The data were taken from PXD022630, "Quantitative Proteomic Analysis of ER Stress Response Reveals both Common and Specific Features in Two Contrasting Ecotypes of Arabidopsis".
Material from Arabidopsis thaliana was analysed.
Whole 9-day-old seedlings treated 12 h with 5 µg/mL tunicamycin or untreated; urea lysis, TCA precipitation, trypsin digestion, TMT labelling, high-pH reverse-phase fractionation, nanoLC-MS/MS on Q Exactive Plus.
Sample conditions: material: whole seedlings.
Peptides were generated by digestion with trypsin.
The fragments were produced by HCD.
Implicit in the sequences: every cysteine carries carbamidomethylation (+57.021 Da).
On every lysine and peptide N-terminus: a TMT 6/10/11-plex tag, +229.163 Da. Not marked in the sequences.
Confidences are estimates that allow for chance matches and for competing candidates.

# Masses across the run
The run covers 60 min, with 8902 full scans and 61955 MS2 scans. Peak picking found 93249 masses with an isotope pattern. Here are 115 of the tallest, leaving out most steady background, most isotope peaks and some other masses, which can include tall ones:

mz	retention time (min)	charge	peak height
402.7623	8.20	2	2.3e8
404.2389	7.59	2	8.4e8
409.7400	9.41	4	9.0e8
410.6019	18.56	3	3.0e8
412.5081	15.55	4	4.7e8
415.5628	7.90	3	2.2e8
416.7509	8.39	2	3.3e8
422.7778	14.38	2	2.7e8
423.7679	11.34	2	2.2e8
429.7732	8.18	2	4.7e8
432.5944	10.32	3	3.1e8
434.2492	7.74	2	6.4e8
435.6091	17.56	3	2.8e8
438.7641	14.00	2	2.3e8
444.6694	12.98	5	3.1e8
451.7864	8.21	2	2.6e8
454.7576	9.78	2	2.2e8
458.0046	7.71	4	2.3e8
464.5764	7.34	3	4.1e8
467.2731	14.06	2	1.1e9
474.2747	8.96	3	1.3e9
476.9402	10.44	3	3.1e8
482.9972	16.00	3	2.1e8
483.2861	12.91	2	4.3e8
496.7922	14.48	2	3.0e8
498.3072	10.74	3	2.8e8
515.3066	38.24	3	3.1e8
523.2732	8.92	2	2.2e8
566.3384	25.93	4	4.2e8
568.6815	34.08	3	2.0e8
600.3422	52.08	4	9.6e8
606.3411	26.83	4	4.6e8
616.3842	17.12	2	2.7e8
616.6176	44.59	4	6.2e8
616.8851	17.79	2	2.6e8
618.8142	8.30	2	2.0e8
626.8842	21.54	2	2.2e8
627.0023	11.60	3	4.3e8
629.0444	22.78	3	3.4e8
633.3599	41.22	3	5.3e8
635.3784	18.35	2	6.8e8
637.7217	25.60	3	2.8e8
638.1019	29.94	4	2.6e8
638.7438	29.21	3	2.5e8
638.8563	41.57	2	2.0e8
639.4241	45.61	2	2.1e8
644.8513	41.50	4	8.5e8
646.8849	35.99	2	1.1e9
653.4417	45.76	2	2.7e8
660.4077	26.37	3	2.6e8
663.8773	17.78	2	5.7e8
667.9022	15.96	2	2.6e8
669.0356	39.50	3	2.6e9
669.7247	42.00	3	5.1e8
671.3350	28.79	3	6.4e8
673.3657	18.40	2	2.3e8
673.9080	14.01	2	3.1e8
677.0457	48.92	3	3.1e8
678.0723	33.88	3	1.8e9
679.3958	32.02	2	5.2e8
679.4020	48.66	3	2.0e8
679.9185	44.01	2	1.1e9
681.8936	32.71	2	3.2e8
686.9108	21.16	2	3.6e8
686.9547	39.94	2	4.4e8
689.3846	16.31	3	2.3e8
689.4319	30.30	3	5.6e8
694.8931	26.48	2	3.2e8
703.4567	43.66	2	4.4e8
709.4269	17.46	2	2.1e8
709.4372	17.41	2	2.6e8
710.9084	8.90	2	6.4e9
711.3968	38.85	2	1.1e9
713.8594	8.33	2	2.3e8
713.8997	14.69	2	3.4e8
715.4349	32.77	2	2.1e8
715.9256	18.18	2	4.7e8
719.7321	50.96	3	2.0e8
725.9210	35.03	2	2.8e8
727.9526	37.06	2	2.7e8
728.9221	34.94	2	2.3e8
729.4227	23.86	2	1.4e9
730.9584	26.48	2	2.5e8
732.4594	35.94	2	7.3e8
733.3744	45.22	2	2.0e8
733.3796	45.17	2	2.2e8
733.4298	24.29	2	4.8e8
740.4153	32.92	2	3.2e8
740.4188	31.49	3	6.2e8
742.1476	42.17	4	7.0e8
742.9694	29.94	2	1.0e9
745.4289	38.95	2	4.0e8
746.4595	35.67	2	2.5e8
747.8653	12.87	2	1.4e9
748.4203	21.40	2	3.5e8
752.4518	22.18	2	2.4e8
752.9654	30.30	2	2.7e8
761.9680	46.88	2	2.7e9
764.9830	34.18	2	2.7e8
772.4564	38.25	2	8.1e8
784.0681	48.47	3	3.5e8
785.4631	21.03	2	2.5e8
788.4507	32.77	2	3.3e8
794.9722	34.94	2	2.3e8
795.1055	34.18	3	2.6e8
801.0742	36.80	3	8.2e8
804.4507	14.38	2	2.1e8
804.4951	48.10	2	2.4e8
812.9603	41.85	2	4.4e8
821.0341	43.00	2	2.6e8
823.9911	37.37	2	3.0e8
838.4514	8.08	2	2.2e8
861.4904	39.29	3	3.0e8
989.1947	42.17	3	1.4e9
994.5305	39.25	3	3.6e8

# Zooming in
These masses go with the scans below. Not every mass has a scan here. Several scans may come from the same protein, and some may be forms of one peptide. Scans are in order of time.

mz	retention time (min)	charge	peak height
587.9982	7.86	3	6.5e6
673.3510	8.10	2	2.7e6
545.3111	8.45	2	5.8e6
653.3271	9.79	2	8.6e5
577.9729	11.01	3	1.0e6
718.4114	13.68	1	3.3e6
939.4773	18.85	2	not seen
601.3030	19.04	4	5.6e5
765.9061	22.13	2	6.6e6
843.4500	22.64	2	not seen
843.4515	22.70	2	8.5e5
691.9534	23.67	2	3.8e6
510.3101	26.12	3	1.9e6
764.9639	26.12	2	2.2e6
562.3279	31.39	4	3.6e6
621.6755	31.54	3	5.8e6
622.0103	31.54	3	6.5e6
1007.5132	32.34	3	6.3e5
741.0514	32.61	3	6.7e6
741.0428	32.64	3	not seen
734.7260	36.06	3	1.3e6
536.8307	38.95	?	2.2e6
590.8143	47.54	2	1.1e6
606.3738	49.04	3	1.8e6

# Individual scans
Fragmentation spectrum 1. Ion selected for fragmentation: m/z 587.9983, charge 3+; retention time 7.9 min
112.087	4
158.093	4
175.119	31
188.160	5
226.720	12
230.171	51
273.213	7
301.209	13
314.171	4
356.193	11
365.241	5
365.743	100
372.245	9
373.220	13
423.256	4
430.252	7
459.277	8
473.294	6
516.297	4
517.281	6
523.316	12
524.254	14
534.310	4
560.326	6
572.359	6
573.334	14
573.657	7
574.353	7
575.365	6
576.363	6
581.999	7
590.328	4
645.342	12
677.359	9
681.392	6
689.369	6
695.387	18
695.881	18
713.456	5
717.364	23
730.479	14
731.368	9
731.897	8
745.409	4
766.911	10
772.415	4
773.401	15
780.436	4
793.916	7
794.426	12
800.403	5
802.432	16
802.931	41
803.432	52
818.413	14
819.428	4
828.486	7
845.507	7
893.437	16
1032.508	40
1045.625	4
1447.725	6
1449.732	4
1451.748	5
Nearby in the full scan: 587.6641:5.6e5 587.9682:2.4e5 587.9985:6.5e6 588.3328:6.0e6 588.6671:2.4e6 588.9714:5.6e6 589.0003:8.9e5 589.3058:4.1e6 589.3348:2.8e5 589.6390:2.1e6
Explained peaks: 112.087 is immonium R-NH3; 158.093 is y1-NH3; 175.119 is y1; 230.171 is tag ion; 273.213 is a1; 301.209 is b1; 356.193 is y3-NH3; 365.743 is y4^2+; 372.245 is b2; 373.220 is y3; 423.256 is y5^2+; 459.277 is b3; 473.294 is int. DK; 523.316 is y7^2+; 572.359 is int. VDK; 581.999 is precursor-H2O^3+; 689.369 is a5; 695.387 is b9^2+; 695.881 is y10^2+; 713.456 is y4-NH3; 717.364 is b5; 730.479 is y4; 800.403 is b6-H2O; 818.413 is b6; 819.428 is b6 13C; 828.486 is y5-NH3; 845.507 is y5; 1032.508 is b8; 1045.625 is y7
Suggested sequence: AASEETVDKPTR
How sure: good, 90%
From: HXXXD-type acyl-transferase family protein (AXX17_At4g17870, A0A178V204)

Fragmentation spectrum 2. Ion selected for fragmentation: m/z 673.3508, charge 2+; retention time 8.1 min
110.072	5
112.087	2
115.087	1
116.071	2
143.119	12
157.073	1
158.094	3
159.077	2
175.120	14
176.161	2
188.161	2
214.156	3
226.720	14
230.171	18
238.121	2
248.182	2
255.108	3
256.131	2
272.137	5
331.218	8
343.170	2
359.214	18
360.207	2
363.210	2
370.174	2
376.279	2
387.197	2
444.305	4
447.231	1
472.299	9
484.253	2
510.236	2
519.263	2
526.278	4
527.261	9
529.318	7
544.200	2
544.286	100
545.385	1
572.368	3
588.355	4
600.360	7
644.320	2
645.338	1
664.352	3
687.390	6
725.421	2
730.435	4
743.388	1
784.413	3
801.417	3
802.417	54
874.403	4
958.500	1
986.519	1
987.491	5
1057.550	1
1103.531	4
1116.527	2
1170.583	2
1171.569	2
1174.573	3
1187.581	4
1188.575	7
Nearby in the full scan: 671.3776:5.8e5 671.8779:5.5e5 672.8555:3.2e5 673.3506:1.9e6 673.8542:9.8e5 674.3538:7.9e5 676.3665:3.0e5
Explained peaks: 112.087 is immonium R-NH3; 158.094 is y1-NH3; 159.077 is int. AS; 175.120 is y1; 230.171 is tag ion; 238.121 is int. PSA-H2O; 256.131 is int. PSA; 272.137 is y2-NH3; 331.218 is a1; 343.170 is y3-NH3; 359.214 is b1; 360.207 is y3; 370.174 is int. PSAN; 444.305 is a2; 447.231 is y4; 472.299 is b2; 526.278 is y5-H2O; 527.261 is y5-NH3; 529.318 is b3; 544.286 is y5; 572.368 is a4; 600.360 is b4; 664.352 is precursor-H2O^2+; 687.390 is b5; 784.413 is b6-H2O; 802.417 is b6; 874.403 is y9; 987.491 is y10; 1057.550 is b9; 1171.569 is b10
Suggested sequence: ELGASDPSANR
How sure: good, 90%
From: Long chain acyl-CoA synthetase 6, peroxisomal (LACS6, Q8LPS1)

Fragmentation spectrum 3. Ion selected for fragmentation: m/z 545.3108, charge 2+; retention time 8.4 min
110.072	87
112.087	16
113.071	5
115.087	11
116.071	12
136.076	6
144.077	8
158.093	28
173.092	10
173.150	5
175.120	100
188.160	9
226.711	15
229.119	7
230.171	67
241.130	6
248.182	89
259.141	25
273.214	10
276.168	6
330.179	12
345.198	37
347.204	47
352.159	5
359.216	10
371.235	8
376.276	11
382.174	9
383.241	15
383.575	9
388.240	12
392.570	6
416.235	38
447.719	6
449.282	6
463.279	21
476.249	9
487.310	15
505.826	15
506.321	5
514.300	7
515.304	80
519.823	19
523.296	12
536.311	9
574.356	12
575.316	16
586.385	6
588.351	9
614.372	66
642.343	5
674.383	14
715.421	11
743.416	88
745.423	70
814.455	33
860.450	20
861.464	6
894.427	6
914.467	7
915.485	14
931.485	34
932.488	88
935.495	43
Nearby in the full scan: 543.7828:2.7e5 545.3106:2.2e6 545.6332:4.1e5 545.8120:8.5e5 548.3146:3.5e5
Explained peaks: 112.087 is immonium R-NH3; 158.093 is y1-NH3; 173.092 is int. AT; 175.120 is y1; 229.119 is int. VE; 230.171 is tag ion; 259.141 is y2-NH3; 276.168 is y2; 330.179 is y3-NH3; 345.198 is b1; 347.204 is y3; 388.240 is a2; 416.235 is b2; 476.249 is y4; 487.310 is a3; 515.304 is b3; 575.316 is y5; 586.385 is a4; 614.372 is b4; 674.383 is y6; 715.421 is a5; 743.416 is b5; 745.423 is y7; 814.455 is b6
Suggested sequence: DAVVEATR
How sure: good, 90%
From: Glutathione S-transferase U7 (GSTU7, Q9ZW24)

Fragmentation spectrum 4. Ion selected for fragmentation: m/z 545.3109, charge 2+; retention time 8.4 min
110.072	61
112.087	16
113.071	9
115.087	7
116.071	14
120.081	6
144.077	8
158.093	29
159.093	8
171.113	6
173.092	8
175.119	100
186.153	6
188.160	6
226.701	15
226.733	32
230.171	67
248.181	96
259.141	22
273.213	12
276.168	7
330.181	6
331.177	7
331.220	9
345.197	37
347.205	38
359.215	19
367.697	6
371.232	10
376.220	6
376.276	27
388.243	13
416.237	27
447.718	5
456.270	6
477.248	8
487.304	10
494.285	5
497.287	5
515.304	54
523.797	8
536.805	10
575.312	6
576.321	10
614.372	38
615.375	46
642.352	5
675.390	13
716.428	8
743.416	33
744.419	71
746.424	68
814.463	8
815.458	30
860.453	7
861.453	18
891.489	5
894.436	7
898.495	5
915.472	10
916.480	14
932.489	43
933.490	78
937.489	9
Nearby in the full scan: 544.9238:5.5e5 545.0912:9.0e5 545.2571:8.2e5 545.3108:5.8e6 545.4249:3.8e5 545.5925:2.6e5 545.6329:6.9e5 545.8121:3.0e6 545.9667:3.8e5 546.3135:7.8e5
The same precursor as scan 3 and at about the same time. Recurring here: scan 3's b2, b3, b4, b5, y1, y2, y3 and y5.
Explained peaks: 112.087 is immonium R-NH3; 158.093 is y1-NH3; 159.093 is y1-NH3 13C; 175.119 is y1; 230.171 is tag ion; 259.141 is y2-NH3; 276.168 is y2; 330.181 is y3-NH3; 345.197 is b1; 347.205 is y3; 388.243 is a2; 416.237 is b2; 487.304 is a3; 515.304 is b3; 575.312 is y5; 614.372 is b4; 743.416 is b5
Suggested sequence: DAVVEATR
How sure: good, 90%
From: Glutathione S-transferase U7 (GSTU7, Q9ZW24)

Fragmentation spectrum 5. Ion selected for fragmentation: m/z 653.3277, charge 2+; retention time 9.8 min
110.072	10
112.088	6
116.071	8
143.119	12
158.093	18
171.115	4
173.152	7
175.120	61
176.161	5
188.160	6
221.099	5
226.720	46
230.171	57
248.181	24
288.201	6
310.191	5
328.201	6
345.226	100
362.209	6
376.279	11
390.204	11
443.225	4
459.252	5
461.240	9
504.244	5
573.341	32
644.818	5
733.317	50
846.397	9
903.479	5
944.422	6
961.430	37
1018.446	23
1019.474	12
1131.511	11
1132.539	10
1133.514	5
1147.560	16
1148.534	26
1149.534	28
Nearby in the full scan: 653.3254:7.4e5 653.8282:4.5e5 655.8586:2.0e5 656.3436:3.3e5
Explained peaks: 112.088 is immonium R-NH3; 143.119 is int. GI-CO; 158.093 is y1-NH3; 171.115 is int. GI; 175.120 is y1; 230.171 is tag ion; 288.201 is y2; 328.201 is y3-NH3; 345.226 is y3; 362.209 is a1; 390.204 is b1; 443.225 is y4-NH3; 504.244 is b2; 573.341 is y5; 644.818 is precursor-NH3^2+; 733.317 is b4; 846.397 is b5; 944.422 is b6-NH3; 961.430 is b6; 1018.446 is b7; 1131.511 is b8
Suggested sequence: CNNDLDGIR
How sure: firm, 99%
From: Protein kinase domain-containing protein (At5g14720, A0A384KAM9)

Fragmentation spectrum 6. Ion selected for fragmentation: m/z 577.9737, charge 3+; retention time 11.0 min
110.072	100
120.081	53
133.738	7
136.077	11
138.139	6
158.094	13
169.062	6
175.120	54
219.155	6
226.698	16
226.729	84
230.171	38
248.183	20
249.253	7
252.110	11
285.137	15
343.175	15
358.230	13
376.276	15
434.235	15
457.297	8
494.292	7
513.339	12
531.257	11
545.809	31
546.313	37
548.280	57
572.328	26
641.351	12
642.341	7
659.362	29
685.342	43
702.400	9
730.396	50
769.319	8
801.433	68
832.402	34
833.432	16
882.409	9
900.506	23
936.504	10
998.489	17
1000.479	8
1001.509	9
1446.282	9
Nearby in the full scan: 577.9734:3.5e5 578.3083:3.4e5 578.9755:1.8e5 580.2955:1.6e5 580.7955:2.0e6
Explained peaks: 110.072 is immonium H; 120.081 is immonium F; 158.094 is y1-NH3; 175.120 is y1; 230.171 is tag ion; 252.110 is int. HN; 285.137 is int. FH; 343.175 is y6^2+; 358.230 is b1; 434.235 is y4; 457.297 is b2; 531.257 is y5-NH3; 548.280 is y5; 572.328 is b3; 641.351 is b4-H2O; 642.341 is b4-NH3; 659.362 is b4; 685.342 is y6; 702.400 is a5; 730.396 is b5; 801.433 is b6; 832.402 is y7; 900.506 is b7
Suggested sequence: QVDSAAVFHNASTR
How sure: firm, 99%
From: Delta-1-pyrroline-5-carboxylate synthase A (P5CSA, P54887) (or a close relative)

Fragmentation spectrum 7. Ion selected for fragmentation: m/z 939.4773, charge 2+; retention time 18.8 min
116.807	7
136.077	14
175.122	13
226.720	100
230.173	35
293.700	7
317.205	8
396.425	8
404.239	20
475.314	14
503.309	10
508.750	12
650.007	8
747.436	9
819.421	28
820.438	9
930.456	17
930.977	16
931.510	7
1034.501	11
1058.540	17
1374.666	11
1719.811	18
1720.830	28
Explained peaks: 136.077 is immonium Y; 175.122 is y1; 230.173 is tag ion; 317.205 is b1; 404.239 is b2; 475.314 is a3; 503.309 is b3; 819.421 is b6; 820.438 is b6 13C; 930.456 is y8; 1034.501 is b8; 1058.540 is y9; 1374.666 is y12
Suggested sequence: SSVSNDQSYLFTGSR selected as M+1
How sure: firm, 99%
From: hypothetical protein (AXX17_At3g04570, A0A384LLQ1)

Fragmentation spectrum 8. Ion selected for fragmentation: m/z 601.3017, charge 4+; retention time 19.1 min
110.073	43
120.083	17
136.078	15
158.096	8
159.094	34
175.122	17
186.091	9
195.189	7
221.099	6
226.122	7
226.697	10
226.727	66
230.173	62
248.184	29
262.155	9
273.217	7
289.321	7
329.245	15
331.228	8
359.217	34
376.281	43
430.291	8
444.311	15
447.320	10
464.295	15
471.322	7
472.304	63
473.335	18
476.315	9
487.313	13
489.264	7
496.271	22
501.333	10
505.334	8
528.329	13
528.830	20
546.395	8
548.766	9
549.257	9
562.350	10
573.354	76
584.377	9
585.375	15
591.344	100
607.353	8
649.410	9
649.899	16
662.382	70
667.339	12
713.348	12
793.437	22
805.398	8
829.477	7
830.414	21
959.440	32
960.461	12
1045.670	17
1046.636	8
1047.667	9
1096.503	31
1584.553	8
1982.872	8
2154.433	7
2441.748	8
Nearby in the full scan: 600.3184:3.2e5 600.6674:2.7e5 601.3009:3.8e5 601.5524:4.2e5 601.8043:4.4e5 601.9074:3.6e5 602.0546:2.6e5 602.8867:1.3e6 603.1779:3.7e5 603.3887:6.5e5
Explained peaks: 110.073 is immonium H; 120.083 is immonium F; 136.078 is immonium Y; 158.096 is y1-NH3; 175.122 is y1; 230.173 is tag ion; 262.155 is y2; 329.245 is b1; 476.315 is b2; 496.271 is y4; 591.344 is b3; 662.382 is b4; 667.339 is y6; 805.398 is y14^2+; 830.414 is y7; 959.440 is y8; 1096.503 is y9
Suggested sequence: VFDAMNASQIHEYGNPHSR
How sure: firm, 99%
From: Cysteine desulfurase, mitochondrial (NIFS1, O49543)

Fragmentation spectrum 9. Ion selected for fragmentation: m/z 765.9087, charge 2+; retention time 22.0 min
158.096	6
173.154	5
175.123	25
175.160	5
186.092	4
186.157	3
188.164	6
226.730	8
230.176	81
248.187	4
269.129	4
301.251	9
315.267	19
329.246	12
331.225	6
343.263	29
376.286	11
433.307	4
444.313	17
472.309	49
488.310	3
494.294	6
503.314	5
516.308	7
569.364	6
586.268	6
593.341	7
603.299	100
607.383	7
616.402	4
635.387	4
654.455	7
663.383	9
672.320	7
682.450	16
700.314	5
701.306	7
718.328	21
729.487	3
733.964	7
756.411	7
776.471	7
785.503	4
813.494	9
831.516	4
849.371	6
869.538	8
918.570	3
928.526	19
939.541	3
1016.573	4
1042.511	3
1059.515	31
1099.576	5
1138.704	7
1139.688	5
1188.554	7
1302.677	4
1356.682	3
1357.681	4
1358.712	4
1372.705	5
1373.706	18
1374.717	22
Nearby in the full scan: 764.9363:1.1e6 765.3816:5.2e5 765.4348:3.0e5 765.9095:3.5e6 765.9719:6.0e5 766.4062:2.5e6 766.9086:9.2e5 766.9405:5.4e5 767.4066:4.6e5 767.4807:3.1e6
Explained peaks: 158.096 is y1-NH3; 175.123 is y1; 186.092 is int. GQ; 230.176 is tag ion; 315.267 is a1; 343.263 is b1; 444.313 is a2; 472.309 is b2; 569.364 is b3; 586.268 is y6-NH3; 603.299 is y6; 654.455 is a4; 682.450 is b4; 700.314 is y7-H2O; 701.306 is y7-NH3; 718.328 is y7; 785.503 is a5; 813.494 is b5; 849.371 is y8; 928.526 is b6; 1059.515 is y10; 1188.554 is y11
Suggested sequence: LEPLMN(deam)GGGQER
How sure: firm, 99%
From: Cysteine desulfurase, mitochondrial (NIFS1, O49543)

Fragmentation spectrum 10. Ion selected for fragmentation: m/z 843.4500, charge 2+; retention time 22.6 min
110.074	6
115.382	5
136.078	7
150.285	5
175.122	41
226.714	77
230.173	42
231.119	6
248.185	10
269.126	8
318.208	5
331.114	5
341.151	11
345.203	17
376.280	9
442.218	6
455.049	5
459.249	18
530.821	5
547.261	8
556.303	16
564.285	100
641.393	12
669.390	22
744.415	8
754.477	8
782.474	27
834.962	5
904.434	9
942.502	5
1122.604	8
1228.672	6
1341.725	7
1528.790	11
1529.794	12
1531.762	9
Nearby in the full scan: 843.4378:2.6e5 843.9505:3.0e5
Explained peaks: 136.078 is immonium Y; 175.122 is y1; 230.173 is tag ion; 341.151 is int. PQD; 345.203 is b1; 442.218 is b2-NH3; 459.249 is b2; 547.261 is y4-NH3; 556.303 is b3; 564.285 is y4; 641.393 is a4; 669.390 is b4; 754.477 is a5; 782.474 is b5; 904.434 is y7; 1122.604 is b8
Suggested sequence: DNPILPQDPYER
How sure: firm, 99%
From: Glutathione S-transferase U7 (GSTU7, Q9ZW24)

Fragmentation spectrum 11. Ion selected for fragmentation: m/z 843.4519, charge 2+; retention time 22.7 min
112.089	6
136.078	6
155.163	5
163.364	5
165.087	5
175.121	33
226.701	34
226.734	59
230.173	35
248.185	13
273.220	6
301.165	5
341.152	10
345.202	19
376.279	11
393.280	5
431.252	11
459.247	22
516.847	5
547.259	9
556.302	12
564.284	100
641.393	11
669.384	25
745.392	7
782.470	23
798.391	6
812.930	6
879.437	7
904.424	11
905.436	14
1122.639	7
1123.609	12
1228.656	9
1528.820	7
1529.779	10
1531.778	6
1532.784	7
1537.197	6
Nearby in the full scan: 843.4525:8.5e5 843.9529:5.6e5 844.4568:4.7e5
The same precursor as scan 10 and at about the same time. Shared peaks include scan 10's b1, b2, b3, b4, b5, y1, y4 and y7.
Explained peaks: 112.089 is immonium R-NH3; 136.078 is immonium Y; 175.121 is y1; 230.173 is tag ion; 341.152 is int. PQD; 345.202 is b1; 431.252 is a2; 459.247 is b2; 547.259 is y4-NH3; 556.302 is b3; 564.284 is y4; 641.393 is a4; 669.384 is b4; 782.470 is b5; 904.424 is y7
Suggested sequence: DNPILPQDPYER
How sure: firm, 99%
From: Glutathione S-transferase U7 (GSTU7, Q9ZW24)

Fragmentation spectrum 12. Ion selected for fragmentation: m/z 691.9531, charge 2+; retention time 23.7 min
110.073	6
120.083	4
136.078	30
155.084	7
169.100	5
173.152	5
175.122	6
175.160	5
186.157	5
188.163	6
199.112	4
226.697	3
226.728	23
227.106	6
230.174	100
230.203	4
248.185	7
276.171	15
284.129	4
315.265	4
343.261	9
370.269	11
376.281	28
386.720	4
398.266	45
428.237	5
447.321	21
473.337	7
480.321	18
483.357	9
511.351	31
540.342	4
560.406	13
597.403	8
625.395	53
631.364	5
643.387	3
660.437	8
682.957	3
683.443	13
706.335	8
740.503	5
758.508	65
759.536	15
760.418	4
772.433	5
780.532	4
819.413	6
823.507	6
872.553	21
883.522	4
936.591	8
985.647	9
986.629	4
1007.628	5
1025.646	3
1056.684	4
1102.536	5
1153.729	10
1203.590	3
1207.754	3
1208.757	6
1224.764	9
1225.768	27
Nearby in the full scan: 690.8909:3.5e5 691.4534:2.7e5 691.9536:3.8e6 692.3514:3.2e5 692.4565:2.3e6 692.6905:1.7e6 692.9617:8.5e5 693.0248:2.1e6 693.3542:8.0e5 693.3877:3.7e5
Explained peaks: 199.112 is int. PT; 230.174 is tag ion; 370.269 is a2; 376.281 is y1; 398.266 is b2; 447.321 is y2; 483.357 is a3; 511.351 is b3; 560.406 is y3; 597.403 is a4; 625.395 is b4; 683.443 is precursor-NH3^2+; 740.503 is y5-H2O; 758.508 is y5; 823.507 is b6; 872.553 is y6; 936.591 is b7; 985.647 is y7; 1007.628 is b8; 1056.684 is y8
Suggested sequence: PALNPTLAK
How sure: firm, 99%
From: Receptor-like protein kinase FERONIA (FER, Q9SCZ4)

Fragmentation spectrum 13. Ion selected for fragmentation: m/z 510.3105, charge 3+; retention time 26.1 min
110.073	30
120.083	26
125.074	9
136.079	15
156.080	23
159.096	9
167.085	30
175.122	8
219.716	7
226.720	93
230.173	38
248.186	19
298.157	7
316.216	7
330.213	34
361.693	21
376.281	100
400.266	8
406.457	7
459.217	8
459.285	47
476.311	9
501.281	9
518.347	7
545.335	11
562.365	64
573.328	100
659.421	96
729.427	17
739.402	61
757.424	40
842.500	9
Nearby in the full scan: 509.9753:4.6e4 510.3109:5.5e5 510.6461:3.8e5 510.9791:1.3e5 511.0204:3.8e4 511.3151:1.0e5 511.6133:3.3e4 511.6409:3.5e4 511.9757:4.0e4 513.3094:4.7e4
Explained peaks: 159.096 is immonium W; 230.173 is tag ion; 330.213 is y3^2+; 376.281 is y1; 459.285 is b2; 545.335 is a3; 562.365 is y2; 573.328 is b3; 659.421 is y3; 729.427 is a5; 739.402 is b5-H2O; 757.424 is b5
Suggested sequence: TQNPSLPWK
How sure: firm, 99%
From: Receptor-like protein kinase FERONIA (FER, Q9SCZ4)

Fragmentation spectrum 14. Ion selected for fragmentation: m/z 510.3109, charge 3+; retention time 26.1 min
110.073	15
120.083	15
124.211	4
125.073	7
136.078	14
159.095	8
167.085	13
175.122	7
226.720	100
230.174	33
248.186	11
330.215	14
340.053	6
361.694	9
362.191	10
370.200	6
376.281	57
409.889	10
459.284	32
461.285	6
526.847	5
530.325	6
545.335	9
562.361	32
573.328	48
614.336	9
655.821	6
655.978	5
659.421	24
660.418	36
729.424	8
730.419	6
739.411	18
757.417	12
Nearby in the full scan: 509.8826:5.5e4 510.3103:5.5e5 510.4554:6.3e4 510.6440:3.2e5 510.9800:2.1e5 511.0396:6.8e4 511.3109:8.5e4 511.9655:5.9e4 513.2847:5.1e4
Same precursor as scan 13 and at about the same time. The peaks in common include scan 13's b2, b3, b5, y1, y2, y3 and y3^2+.
Explained peaks: 159.095 is immonium W; 230.174 is tag ion; 330.215 is y3^2+; 376.281 is y1; 459.284 is b2; 545.335 is a3; 562.361 is y2; 573.328 is b3; 659.421 is y3; 729.424 is a5; 730.419 is a5 13C; 739.411 is b5-H2O; 757.417 is b5
Suggested sequence: TQNPSLPWK
How sure: firm, 99%
From: Receptor-like protein kinase FERONIA (FER, Q9SCZ4)

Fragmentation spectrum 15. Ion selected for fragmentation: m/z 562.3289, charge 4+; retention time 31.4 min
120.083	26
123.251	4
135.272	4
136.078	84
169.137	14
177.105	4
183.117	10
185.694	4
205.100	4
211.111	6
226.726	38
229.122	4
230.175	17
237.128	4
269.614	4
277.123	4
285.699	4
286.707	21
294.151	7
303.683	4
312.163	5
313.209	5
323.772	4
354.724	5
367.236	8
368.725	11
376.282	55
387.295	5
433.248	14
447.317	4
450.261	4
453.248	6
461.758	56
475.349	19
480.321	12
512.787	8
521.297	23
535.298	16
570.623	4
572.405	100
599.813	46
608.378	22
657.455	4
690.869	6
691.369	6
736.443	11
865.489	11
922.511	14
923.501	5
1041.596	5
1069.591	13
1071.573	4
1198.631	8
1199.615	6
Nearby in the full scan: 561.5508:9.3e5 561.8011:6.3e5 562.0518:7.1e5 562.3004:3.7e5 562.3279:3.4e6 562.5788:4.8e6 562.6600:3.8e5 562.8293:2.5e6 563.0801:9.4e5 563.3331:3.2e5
Explained peaks: 120.083 is immonium F; 136.078 is immonium Y; 177.105 is int. GF-CO; 205.100 is int. GF; 211.111 is int. EV-H2O; 229.122 is int. EV; 230.175 is tag ion; 277.123 is int. FE; 286.707 is y3^2+; 367.236 is b1; 368.725 is b4^2+; 376.282 is y1; 433.248 is b5^2+; 453.248 is b6-NH3^2+; 461.758 is b6^2+; 475.349 is y2; 480.321 is b2; 535.298 is b7^2+; 572.405 is y3; 599.813 is b8^2+; 608.378 is b3; 690.869 is b10-H2O^2+; 691.369 is b10-NH3^2+; 736.443 is b4; 865.489 is b5; 922.511 is b6; 923.501 is b6 13C; 1041.596 is a7; 1069.591 is b7; 1198.631 is b8; 1199.615 is b8 13C
Suggested sequence: HLQQEGFEVTYLPVK
How sure: firm, 99%
From: Cysteine desulfurase, mitochondrial (NIFS1, O49543)

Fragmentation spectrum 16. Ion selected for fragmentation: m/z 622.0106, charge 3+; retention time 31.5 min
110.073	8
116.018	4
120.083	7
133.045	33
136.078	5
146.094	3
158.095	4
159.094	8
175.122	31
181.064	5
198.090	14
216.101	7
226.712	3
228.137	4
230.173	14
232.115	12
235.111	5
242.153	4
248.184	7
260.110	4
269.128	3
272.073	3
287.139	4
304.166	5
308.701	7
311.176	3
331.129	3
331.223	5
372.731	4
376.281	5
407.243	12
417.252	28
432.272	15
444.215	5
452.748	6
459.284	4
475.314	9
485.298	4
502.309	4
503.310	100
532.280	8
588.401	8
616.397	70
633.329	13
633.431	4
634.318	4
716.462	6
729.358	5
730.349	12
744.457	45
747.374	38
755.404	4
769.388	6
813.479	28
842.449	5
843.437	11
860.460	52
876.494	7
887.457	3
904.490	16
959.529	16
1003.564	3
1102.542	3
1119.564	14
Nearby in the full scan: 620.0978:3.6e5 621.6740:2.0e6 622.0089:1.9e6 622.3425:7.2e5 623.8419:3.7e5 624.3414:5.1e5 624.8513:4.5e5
Explained peaks: 133.045 is immonium C(cam); 158.095 is y1-NH3; 175.122 is y1; 198.090 is int. NT-H2O; 216.101 is int. NT; 228.137 is int. LN; 230.173 is tag ion; 232.115 is int. CV-CO; 242.153 is int. LQ; 260.110 is int. CV; 287.139 is y2-NH3; 304.166 is y2; 331.129 is int. NTD; 331.223 is b1; 417.252 is y3; 432.272 is b2; 444.215 is int. LNTD; 475.314 is a3; 485.298 is b3-H2O; 503.310 is b3; 532.280 is y4; 588.401 is a4; 616.397 is b4; 633.329 is y5; 716.462 is a5; 729.358 is y6-H2O; 730.349 is y6-NH3; 744.457 is b5; 747.374 is y6; 842.449 is y7-H2O; 843.437 is y7-NH3; 860.460 is y7; 876.494 is a6; 887.457 is b6-NH3; 904.490 is b6; 959.529 is y8; 1003.564 is b7; 1102.542 is y9-NH3; 1119.564 is y9
Suggested sequence: TTALQCVLNTDIER selected as M+1
How sure: firm, 99%
From: ABC transporter F family member 3 (ABCF3, Q8H0V6)

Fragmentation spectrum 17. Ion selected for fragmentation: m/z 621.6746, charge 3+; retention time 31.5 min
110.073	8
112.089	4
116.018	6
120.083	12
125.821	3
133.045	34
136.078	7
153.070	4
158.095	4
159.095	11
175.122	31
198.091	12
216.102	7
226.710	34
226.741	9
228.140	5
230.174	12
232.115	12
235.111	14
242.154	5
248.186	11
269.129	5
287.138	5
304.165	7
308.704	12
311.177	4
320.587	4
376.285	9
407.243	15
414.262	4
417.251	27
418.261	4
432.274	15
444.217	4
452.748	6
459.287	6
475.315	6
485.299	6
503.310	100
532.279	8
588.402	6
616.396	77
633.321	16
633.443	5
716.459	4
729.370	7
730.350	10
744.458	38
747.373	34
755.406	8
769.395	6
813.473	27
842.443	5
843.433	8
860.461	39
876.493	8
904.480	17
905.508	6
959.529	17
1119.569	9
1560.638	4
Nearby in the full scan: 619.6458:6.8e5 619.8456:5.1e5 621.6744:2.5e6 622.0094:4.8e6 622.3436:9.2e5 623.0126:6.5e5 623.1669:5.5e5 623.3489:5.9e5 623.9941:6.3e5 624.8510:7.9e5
Explained peaks: 112.089 is immonium R-NH3; 133.045 is immonium C(cam); 158.095 is y1-NH3; 175.122 is y1; 198.091 is int. NT-H2O; 216.102 is int. NT; 228.140 is int. LN; 230.174 is tag ion; 242.154 is int. LQ; 287.138 is y2-NH3; 304.165 is y2; 414.262 is b2-H2O; 417.251 is y3; 418.261 is y3 13C; 432.274 is b2; 444.217 is int. LNTD; 475.315 is a3; 485.299 is b3-H2O; 503.310 is b3; 532.279 is y4; 588.402 is a4; 616.396 is b4; 716.459 is a5; 729.370 is y6-H2O; 730.350 is y6-NH3; 744.458 is b5; 747.373 is y6; 842.443 is y7-H2O; 843.433 is y7-NH3; 860.461 is y7; 876.493 is a6; 904.480 is b6; 959.529 is y8; 1119.569 is y9
Suggested sequence: TTALQCVLNTDIER
How sure: firm, 99%
From: ABC transporter F family member 3 (ABCF3, Q8H0V6)

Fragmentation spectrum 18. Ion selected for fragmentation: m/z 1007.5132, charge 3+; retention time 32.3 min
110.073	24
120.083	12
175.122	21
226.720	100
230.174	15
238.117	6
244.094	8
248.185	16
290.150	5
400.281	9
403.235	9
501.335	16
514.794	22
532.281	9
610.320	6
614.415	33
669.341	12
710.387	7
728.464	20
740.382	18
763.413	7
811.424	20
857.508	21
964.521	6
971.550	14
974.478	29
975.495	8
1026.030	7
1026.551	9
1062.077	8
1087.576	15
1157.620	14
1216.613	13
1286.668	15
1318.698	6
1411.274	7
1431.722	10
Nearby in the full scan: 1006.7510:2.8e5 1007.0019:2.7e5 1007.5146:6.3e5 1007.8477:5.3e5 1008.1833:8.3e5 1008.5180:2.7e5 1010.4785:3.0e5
Explained peaks: 110.073 is immonium H; 120.083 is immonium F; 175.122 is y1; 230.174 is tag ion; 244.094 is int. NE; 290.150 is y2; 400.281 is b2; 403.235 is y3; 501.335 is b3; 532.281 is y4; 614.415 is b4; 669.341 is y5; 728.464 is b5; 740.382 is y6; 811.424 is y7; 857.508 is b6; 971.550 is b7; 974.478 is y8; 975.495 is y8 13C; 1087.576 is y9; 1157.620 is b9; 1216.613 is y10; 1286.668 is b10; 1431.722 is y12
Suggested sequence: GITINENGEEVGFNTEIYAAHEIDR
How sure: firm, 99%
From: 3-isopropylmalate dehydrogenase 3, chloroplastic (IMDH3, Q9SA14)

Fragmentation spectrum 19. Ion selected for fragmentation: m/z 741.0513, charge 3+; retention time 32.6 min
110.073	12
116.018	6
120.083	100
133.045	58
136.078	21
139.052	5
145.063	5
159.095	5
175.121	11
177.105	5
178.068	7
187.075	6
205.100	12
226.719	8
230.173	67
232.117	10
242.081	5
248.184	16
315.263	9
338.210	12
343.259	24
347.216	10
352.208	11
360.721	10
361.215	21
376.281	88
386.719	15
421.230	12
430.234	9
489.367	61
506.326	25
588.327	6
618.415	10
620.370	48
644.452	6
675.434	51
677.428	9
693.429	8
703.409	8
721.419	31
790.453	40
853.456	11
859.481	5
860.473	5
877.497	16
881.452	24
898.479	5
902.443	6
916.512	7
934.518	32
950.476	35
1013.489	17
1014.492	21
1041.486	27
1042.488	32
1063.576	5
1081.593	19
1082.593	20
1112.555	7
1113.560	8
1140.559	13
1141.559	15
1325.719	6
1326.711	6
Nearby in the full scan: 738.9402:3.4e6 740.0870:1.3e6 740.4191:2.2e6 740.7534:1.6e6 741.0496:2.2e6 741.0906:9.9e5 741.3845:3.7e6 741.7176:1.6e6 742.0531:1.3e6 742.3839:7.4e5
Explained peaks: 120.083 is immonium F; 133.045 is immonium C(cam); 136.078 is immonium Y; 145.063 is int. GS; 177.105 is int. FG-CO; 187.075 is int. GE; 205.100 is int. FG; 230.173 is tag ion; 315.263 is a1; 343.259 is b1; 376.281 is y1; 489.367 is y2; 506.326 is b2; 618.415 is y3; 620.370 is b3; 675.434 is y4; 693.429 is a4; 703.409 is b4-H2O; 721.419 is b4; 853.456 is a5; 859.481 is y6-H2O; 860.473 is y6-NH3; 877.497 is y6; 881.452 is b5; 916.512 is y7-H2O; 934.518 is y7; 1013.489 is a6; 1014.492 is a6 13C; 1041.486 is b6; 1042.488 is b6 13C; 1063.576 is y8-H2O; 1081.593 is y8; 1082.593 is y8 13C; 1112.555 is a7; 1113.560 is a7 13C; 1140.559 is b7; 1141.559 is b7 13C
Suggested sequence: LYNTCCVFGSDGELK
How sure: firm, 99%
From: Omega-amidase, chloroplastic (NLP3, Q8RUF8)

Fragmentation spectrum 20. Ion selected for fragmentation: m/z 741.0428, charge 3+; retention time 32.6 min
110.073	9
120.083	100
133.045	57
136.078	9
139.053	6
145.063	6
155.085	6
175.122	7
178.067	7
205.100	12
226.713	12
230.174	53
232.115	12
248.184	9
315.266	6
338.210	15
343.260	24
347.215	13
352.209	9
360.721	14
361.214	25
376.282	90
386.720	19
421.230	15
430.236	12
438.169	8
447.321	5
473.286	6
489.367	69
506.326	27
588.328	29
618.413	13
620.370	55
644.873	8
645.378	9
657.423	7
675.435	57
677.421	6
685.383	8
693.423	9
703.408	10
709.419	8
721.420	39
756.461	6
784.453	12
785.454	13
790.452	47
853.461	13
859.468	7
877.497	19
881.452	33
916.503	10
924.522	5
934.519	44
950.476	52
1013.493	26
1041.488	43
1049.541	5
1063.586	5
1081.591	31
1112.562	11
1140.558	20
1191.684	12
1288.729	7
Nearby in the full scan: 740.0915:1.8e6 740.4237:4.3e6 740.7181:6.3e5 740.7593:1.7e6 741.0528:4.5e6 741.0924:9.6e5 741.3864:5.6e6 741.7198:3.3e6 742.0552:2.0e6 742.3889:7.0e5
The same precursor as scan 19 and at about the same time. Recurring here: scan 19's b7, y1, y2, y3, y4, y6, y7 and y8.
Explained peaks: 120.083 is immonium F; 133.045 is immonium C(cam); 136.078 is immonium Y; 145.063 is int. GS; 205.100 is int. FG; 230.174 is tag ion; 315.266 is a1; 343.260 is b1; 376.282 is y1; 489.367 is y2; 506.326 is b2; 618.413 is y3; 620.370 is b3; 657.423 is y4-H2O; 675.435 is y4; 693.423 is a4; 703.408 is b4-H2O; 721.420 is b4; 853.461 is a5; 877.497 is y6; 881.452 is b5; 916.503 is y7-H2O; 934.519 is y7; 1013.493 is a6; 1041.488 is b6; 1063.586 is y8-H2O; 1081.591 is y8; 1112.562 is a7; 1140.558 is b7
Suggested sequence: LYNTCCVFGSDGELK
How sure: firm, 99%
From: Omega-amidase, chloroplastic (NLP3, Q8RUF8)

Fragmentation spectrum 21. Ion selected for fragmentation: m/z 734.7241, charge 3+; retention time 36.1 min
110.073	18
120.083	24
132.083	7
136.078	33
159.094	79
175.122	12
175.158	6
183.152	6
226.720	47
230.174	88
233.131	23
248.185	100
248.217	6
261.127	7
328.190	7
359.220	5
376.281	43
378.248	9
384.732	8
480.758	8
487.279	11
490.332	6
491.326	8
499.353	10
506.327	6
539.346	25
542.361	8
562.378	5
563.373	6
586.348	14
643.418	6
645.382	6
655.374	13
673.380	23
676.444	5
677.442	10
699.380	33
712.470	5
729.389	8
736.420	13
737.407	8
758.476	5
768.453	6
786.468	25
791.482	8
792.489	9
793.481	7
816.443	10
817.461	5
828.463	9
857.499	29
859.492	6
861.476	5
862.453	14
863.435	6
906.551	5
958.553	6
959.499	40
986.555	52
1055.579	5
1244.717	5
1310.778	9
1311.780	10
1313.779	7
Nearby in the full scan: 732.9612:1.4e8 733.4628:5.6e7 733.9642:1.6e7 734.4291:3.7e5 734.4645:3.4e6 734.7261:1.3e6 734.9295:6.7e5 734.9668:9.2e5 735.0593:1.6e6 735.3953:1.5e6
Explained peaks: 136.078 is immonium Y; 159.094 is immonium W; 230.174 is tag ion; 233.131 is int. PY-CO; 261.127 is int. PY; 359.220 is b1; 376.281 is y1; 487.279 is b2; 539.346 is y2; 586.348 is b3; 645.382 is a4; 655.374 is b4-H2O; 673.380 is b4; 699.380 is y3; 758.476 is a5; 768.453 is b5-H2O; 786.468 is b5; 857.499 is b6; 862.453 is y4; 958.553 is a7; 959.499 is y5; 986.555 is b7
Suggested sequence: EQVSLAEWAPYCYK
How sure: firm, 99%
From: Receptor-like protein kinase FERONIA (FER, Q9SCZ4)

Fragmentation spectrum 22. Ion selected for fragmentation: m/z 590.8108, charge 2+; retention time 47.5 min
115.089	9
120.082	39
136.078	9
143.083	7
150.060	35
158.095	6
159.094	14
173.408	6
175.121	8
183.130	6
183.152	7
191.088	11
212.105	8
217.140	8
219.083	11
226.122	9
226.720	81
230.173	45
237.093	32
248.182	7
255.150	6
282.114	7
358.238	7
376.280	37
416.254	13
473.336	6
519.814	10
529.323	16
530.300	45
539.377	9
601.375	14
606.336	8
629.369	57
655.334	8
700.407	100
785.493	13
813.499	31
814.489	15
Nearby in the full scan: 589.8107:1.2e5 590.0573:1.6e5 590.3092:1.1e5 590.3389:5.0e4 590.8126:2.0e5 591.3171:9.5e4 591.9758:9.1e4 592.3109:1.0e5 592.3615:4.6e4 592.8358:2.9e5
Explained peaks: 150.060 is y1; 159.094 is immonium W; 219.083 is y2-H2O; 230.173 is tag ion; 237.093 is y2; 416.254 is b1; 530.300 is b2; 601.375 is a3; 629.369 is b3; 700.407 is b4; 785.493 is a5; 813.499 is b5; 814.489 is b5 13C
Suggested sequence: WNVALMSM
How sure: firm, 99%
From: Cysteine desulfurase, mitochondrial (NIFS1, O49543)

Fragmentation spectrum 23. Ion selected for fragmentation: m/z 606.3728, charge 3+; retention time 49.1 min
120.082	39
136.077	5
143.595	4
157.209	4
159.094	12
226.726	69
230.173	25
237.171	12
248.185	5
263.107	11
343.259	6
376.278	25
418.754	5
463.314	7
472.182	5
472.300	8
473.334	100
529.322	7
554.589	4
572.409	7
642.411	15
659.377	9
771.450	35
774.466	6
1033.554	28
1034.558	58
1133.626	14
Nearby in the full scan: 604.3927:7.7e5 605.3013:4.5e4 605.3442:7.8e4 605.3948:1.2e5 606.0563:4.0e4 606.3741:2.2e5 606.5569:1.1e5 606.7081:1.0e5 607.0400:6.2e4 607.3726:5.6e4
Explained peaks: 120.082 is immonium F; 230.173 is tag ion; 237.171 is y2^2+; 263.107 is int. FD; 343.259 is b1; 376.278 is y1; 472.300 is b2; 473.334 is y2; 529.322 is b3; 572.409 is y3; 642.411 is b4; 771.450 is b5; 1033.554 is b7
Suggested sequence: LEGLEFDVLVPK
How sure: firm, 99%
From: Protein OSB2, chloroplastic (OSB2, Q8GXH3)

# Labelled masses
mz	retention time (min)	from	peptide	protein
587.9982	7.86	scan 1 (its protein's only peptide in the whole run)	AASEETVDKPTR	HXXXD-type acyl-transferase family protein (A0A178V204) (rests on one peptide)
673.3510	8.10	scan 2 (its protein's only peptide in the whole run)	ELGASDPSANR	LACS6 (rests on one peptide)
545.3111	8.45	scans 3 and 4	DAVVEATR	GSTU7
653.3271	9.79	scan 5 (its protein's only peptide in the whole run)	CNNDLDGIR	Protein kinase domain-containing protein (A0A384KAM9) (rests on one peptide)
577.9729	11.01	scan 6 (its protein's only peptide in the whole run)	QVDSAAVFHNASTR	P5CSA (or a close relative) (rests on one peptide)
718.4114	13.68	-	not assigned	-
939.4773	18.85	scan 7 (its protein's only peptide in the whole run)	SSVSNDQSYLFTGSR selected as M+1	hypothetical protein (A0A384LLQ1) (rests on one peptide)
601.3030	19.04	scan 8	VFDAMNASQIHEYGNPHSR	NIFS1
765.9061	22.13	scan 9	LEPLMN(deam)GGGQER	NIFS1
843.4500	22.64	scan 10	DNPILPQDPYER	GSTU7
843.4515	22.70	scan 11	DNPILPQDPYER	GSTU7
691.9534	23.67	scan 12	PALNPTLAK	FER
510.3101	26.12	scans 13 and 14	TQNPSLPWK	FER
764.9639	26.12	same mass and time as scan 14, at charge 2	TQNPSLPWK	FER
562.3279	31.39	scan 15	HLQQEGFEVTYLPVK	NIFS1
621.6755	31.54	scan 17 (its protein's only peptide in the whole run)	TTALQCVLNTDIER	ABCF3 (rests on one peptide)
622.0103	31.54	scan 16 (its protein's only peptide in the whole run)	TTALQCVLNTDIER selected as M+1	ABCF3 (rests on one peptide)
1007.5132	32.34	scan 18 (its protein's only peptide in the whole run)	GITINENGEEVGFNTEIYAAHEIDR	IMDH3 (rests on one peptide)
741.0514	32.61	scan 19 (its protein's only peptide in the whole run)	LYNTCCVFGSDGELK	NLP3 (rests on one peptide)
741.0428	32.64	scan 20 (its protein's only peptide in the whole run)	LYNTCCVFGSDGELK	NLP3 (rests on one peptide)
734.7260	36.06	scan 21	EQVSLAEWAPYCYK	FER
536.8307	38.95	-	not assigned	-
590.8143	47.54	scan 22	WNVALMSM	NIFS1
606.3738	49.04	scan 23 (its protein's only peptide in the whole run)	LEGLEFDVLVPK	OSB2 (rests on one peptide)

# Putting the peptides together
- Scans 3, 4, 10 and 11: 2 peptides of Glutathione S-transferase U7 (GSTU7, Q9ZW24). These scans cover residues 85-96 and 126-133 of its 227 residues.
- Scans 8, 9, 15 and 22: 4 peptides of Cysteine desulfurase, mitochondrial (NIFS1, O49543). These scans cover residues 69-87, 161-175, 243-250 and 274-285 of its 453 residues.
- Scans 12, 13, 14 and 21: 3 peptides of Receptor-like protein kinase FERONIA (FER, Q9SCZ4). These scans cover residues 625-633 and 736-758 of its 895 residues.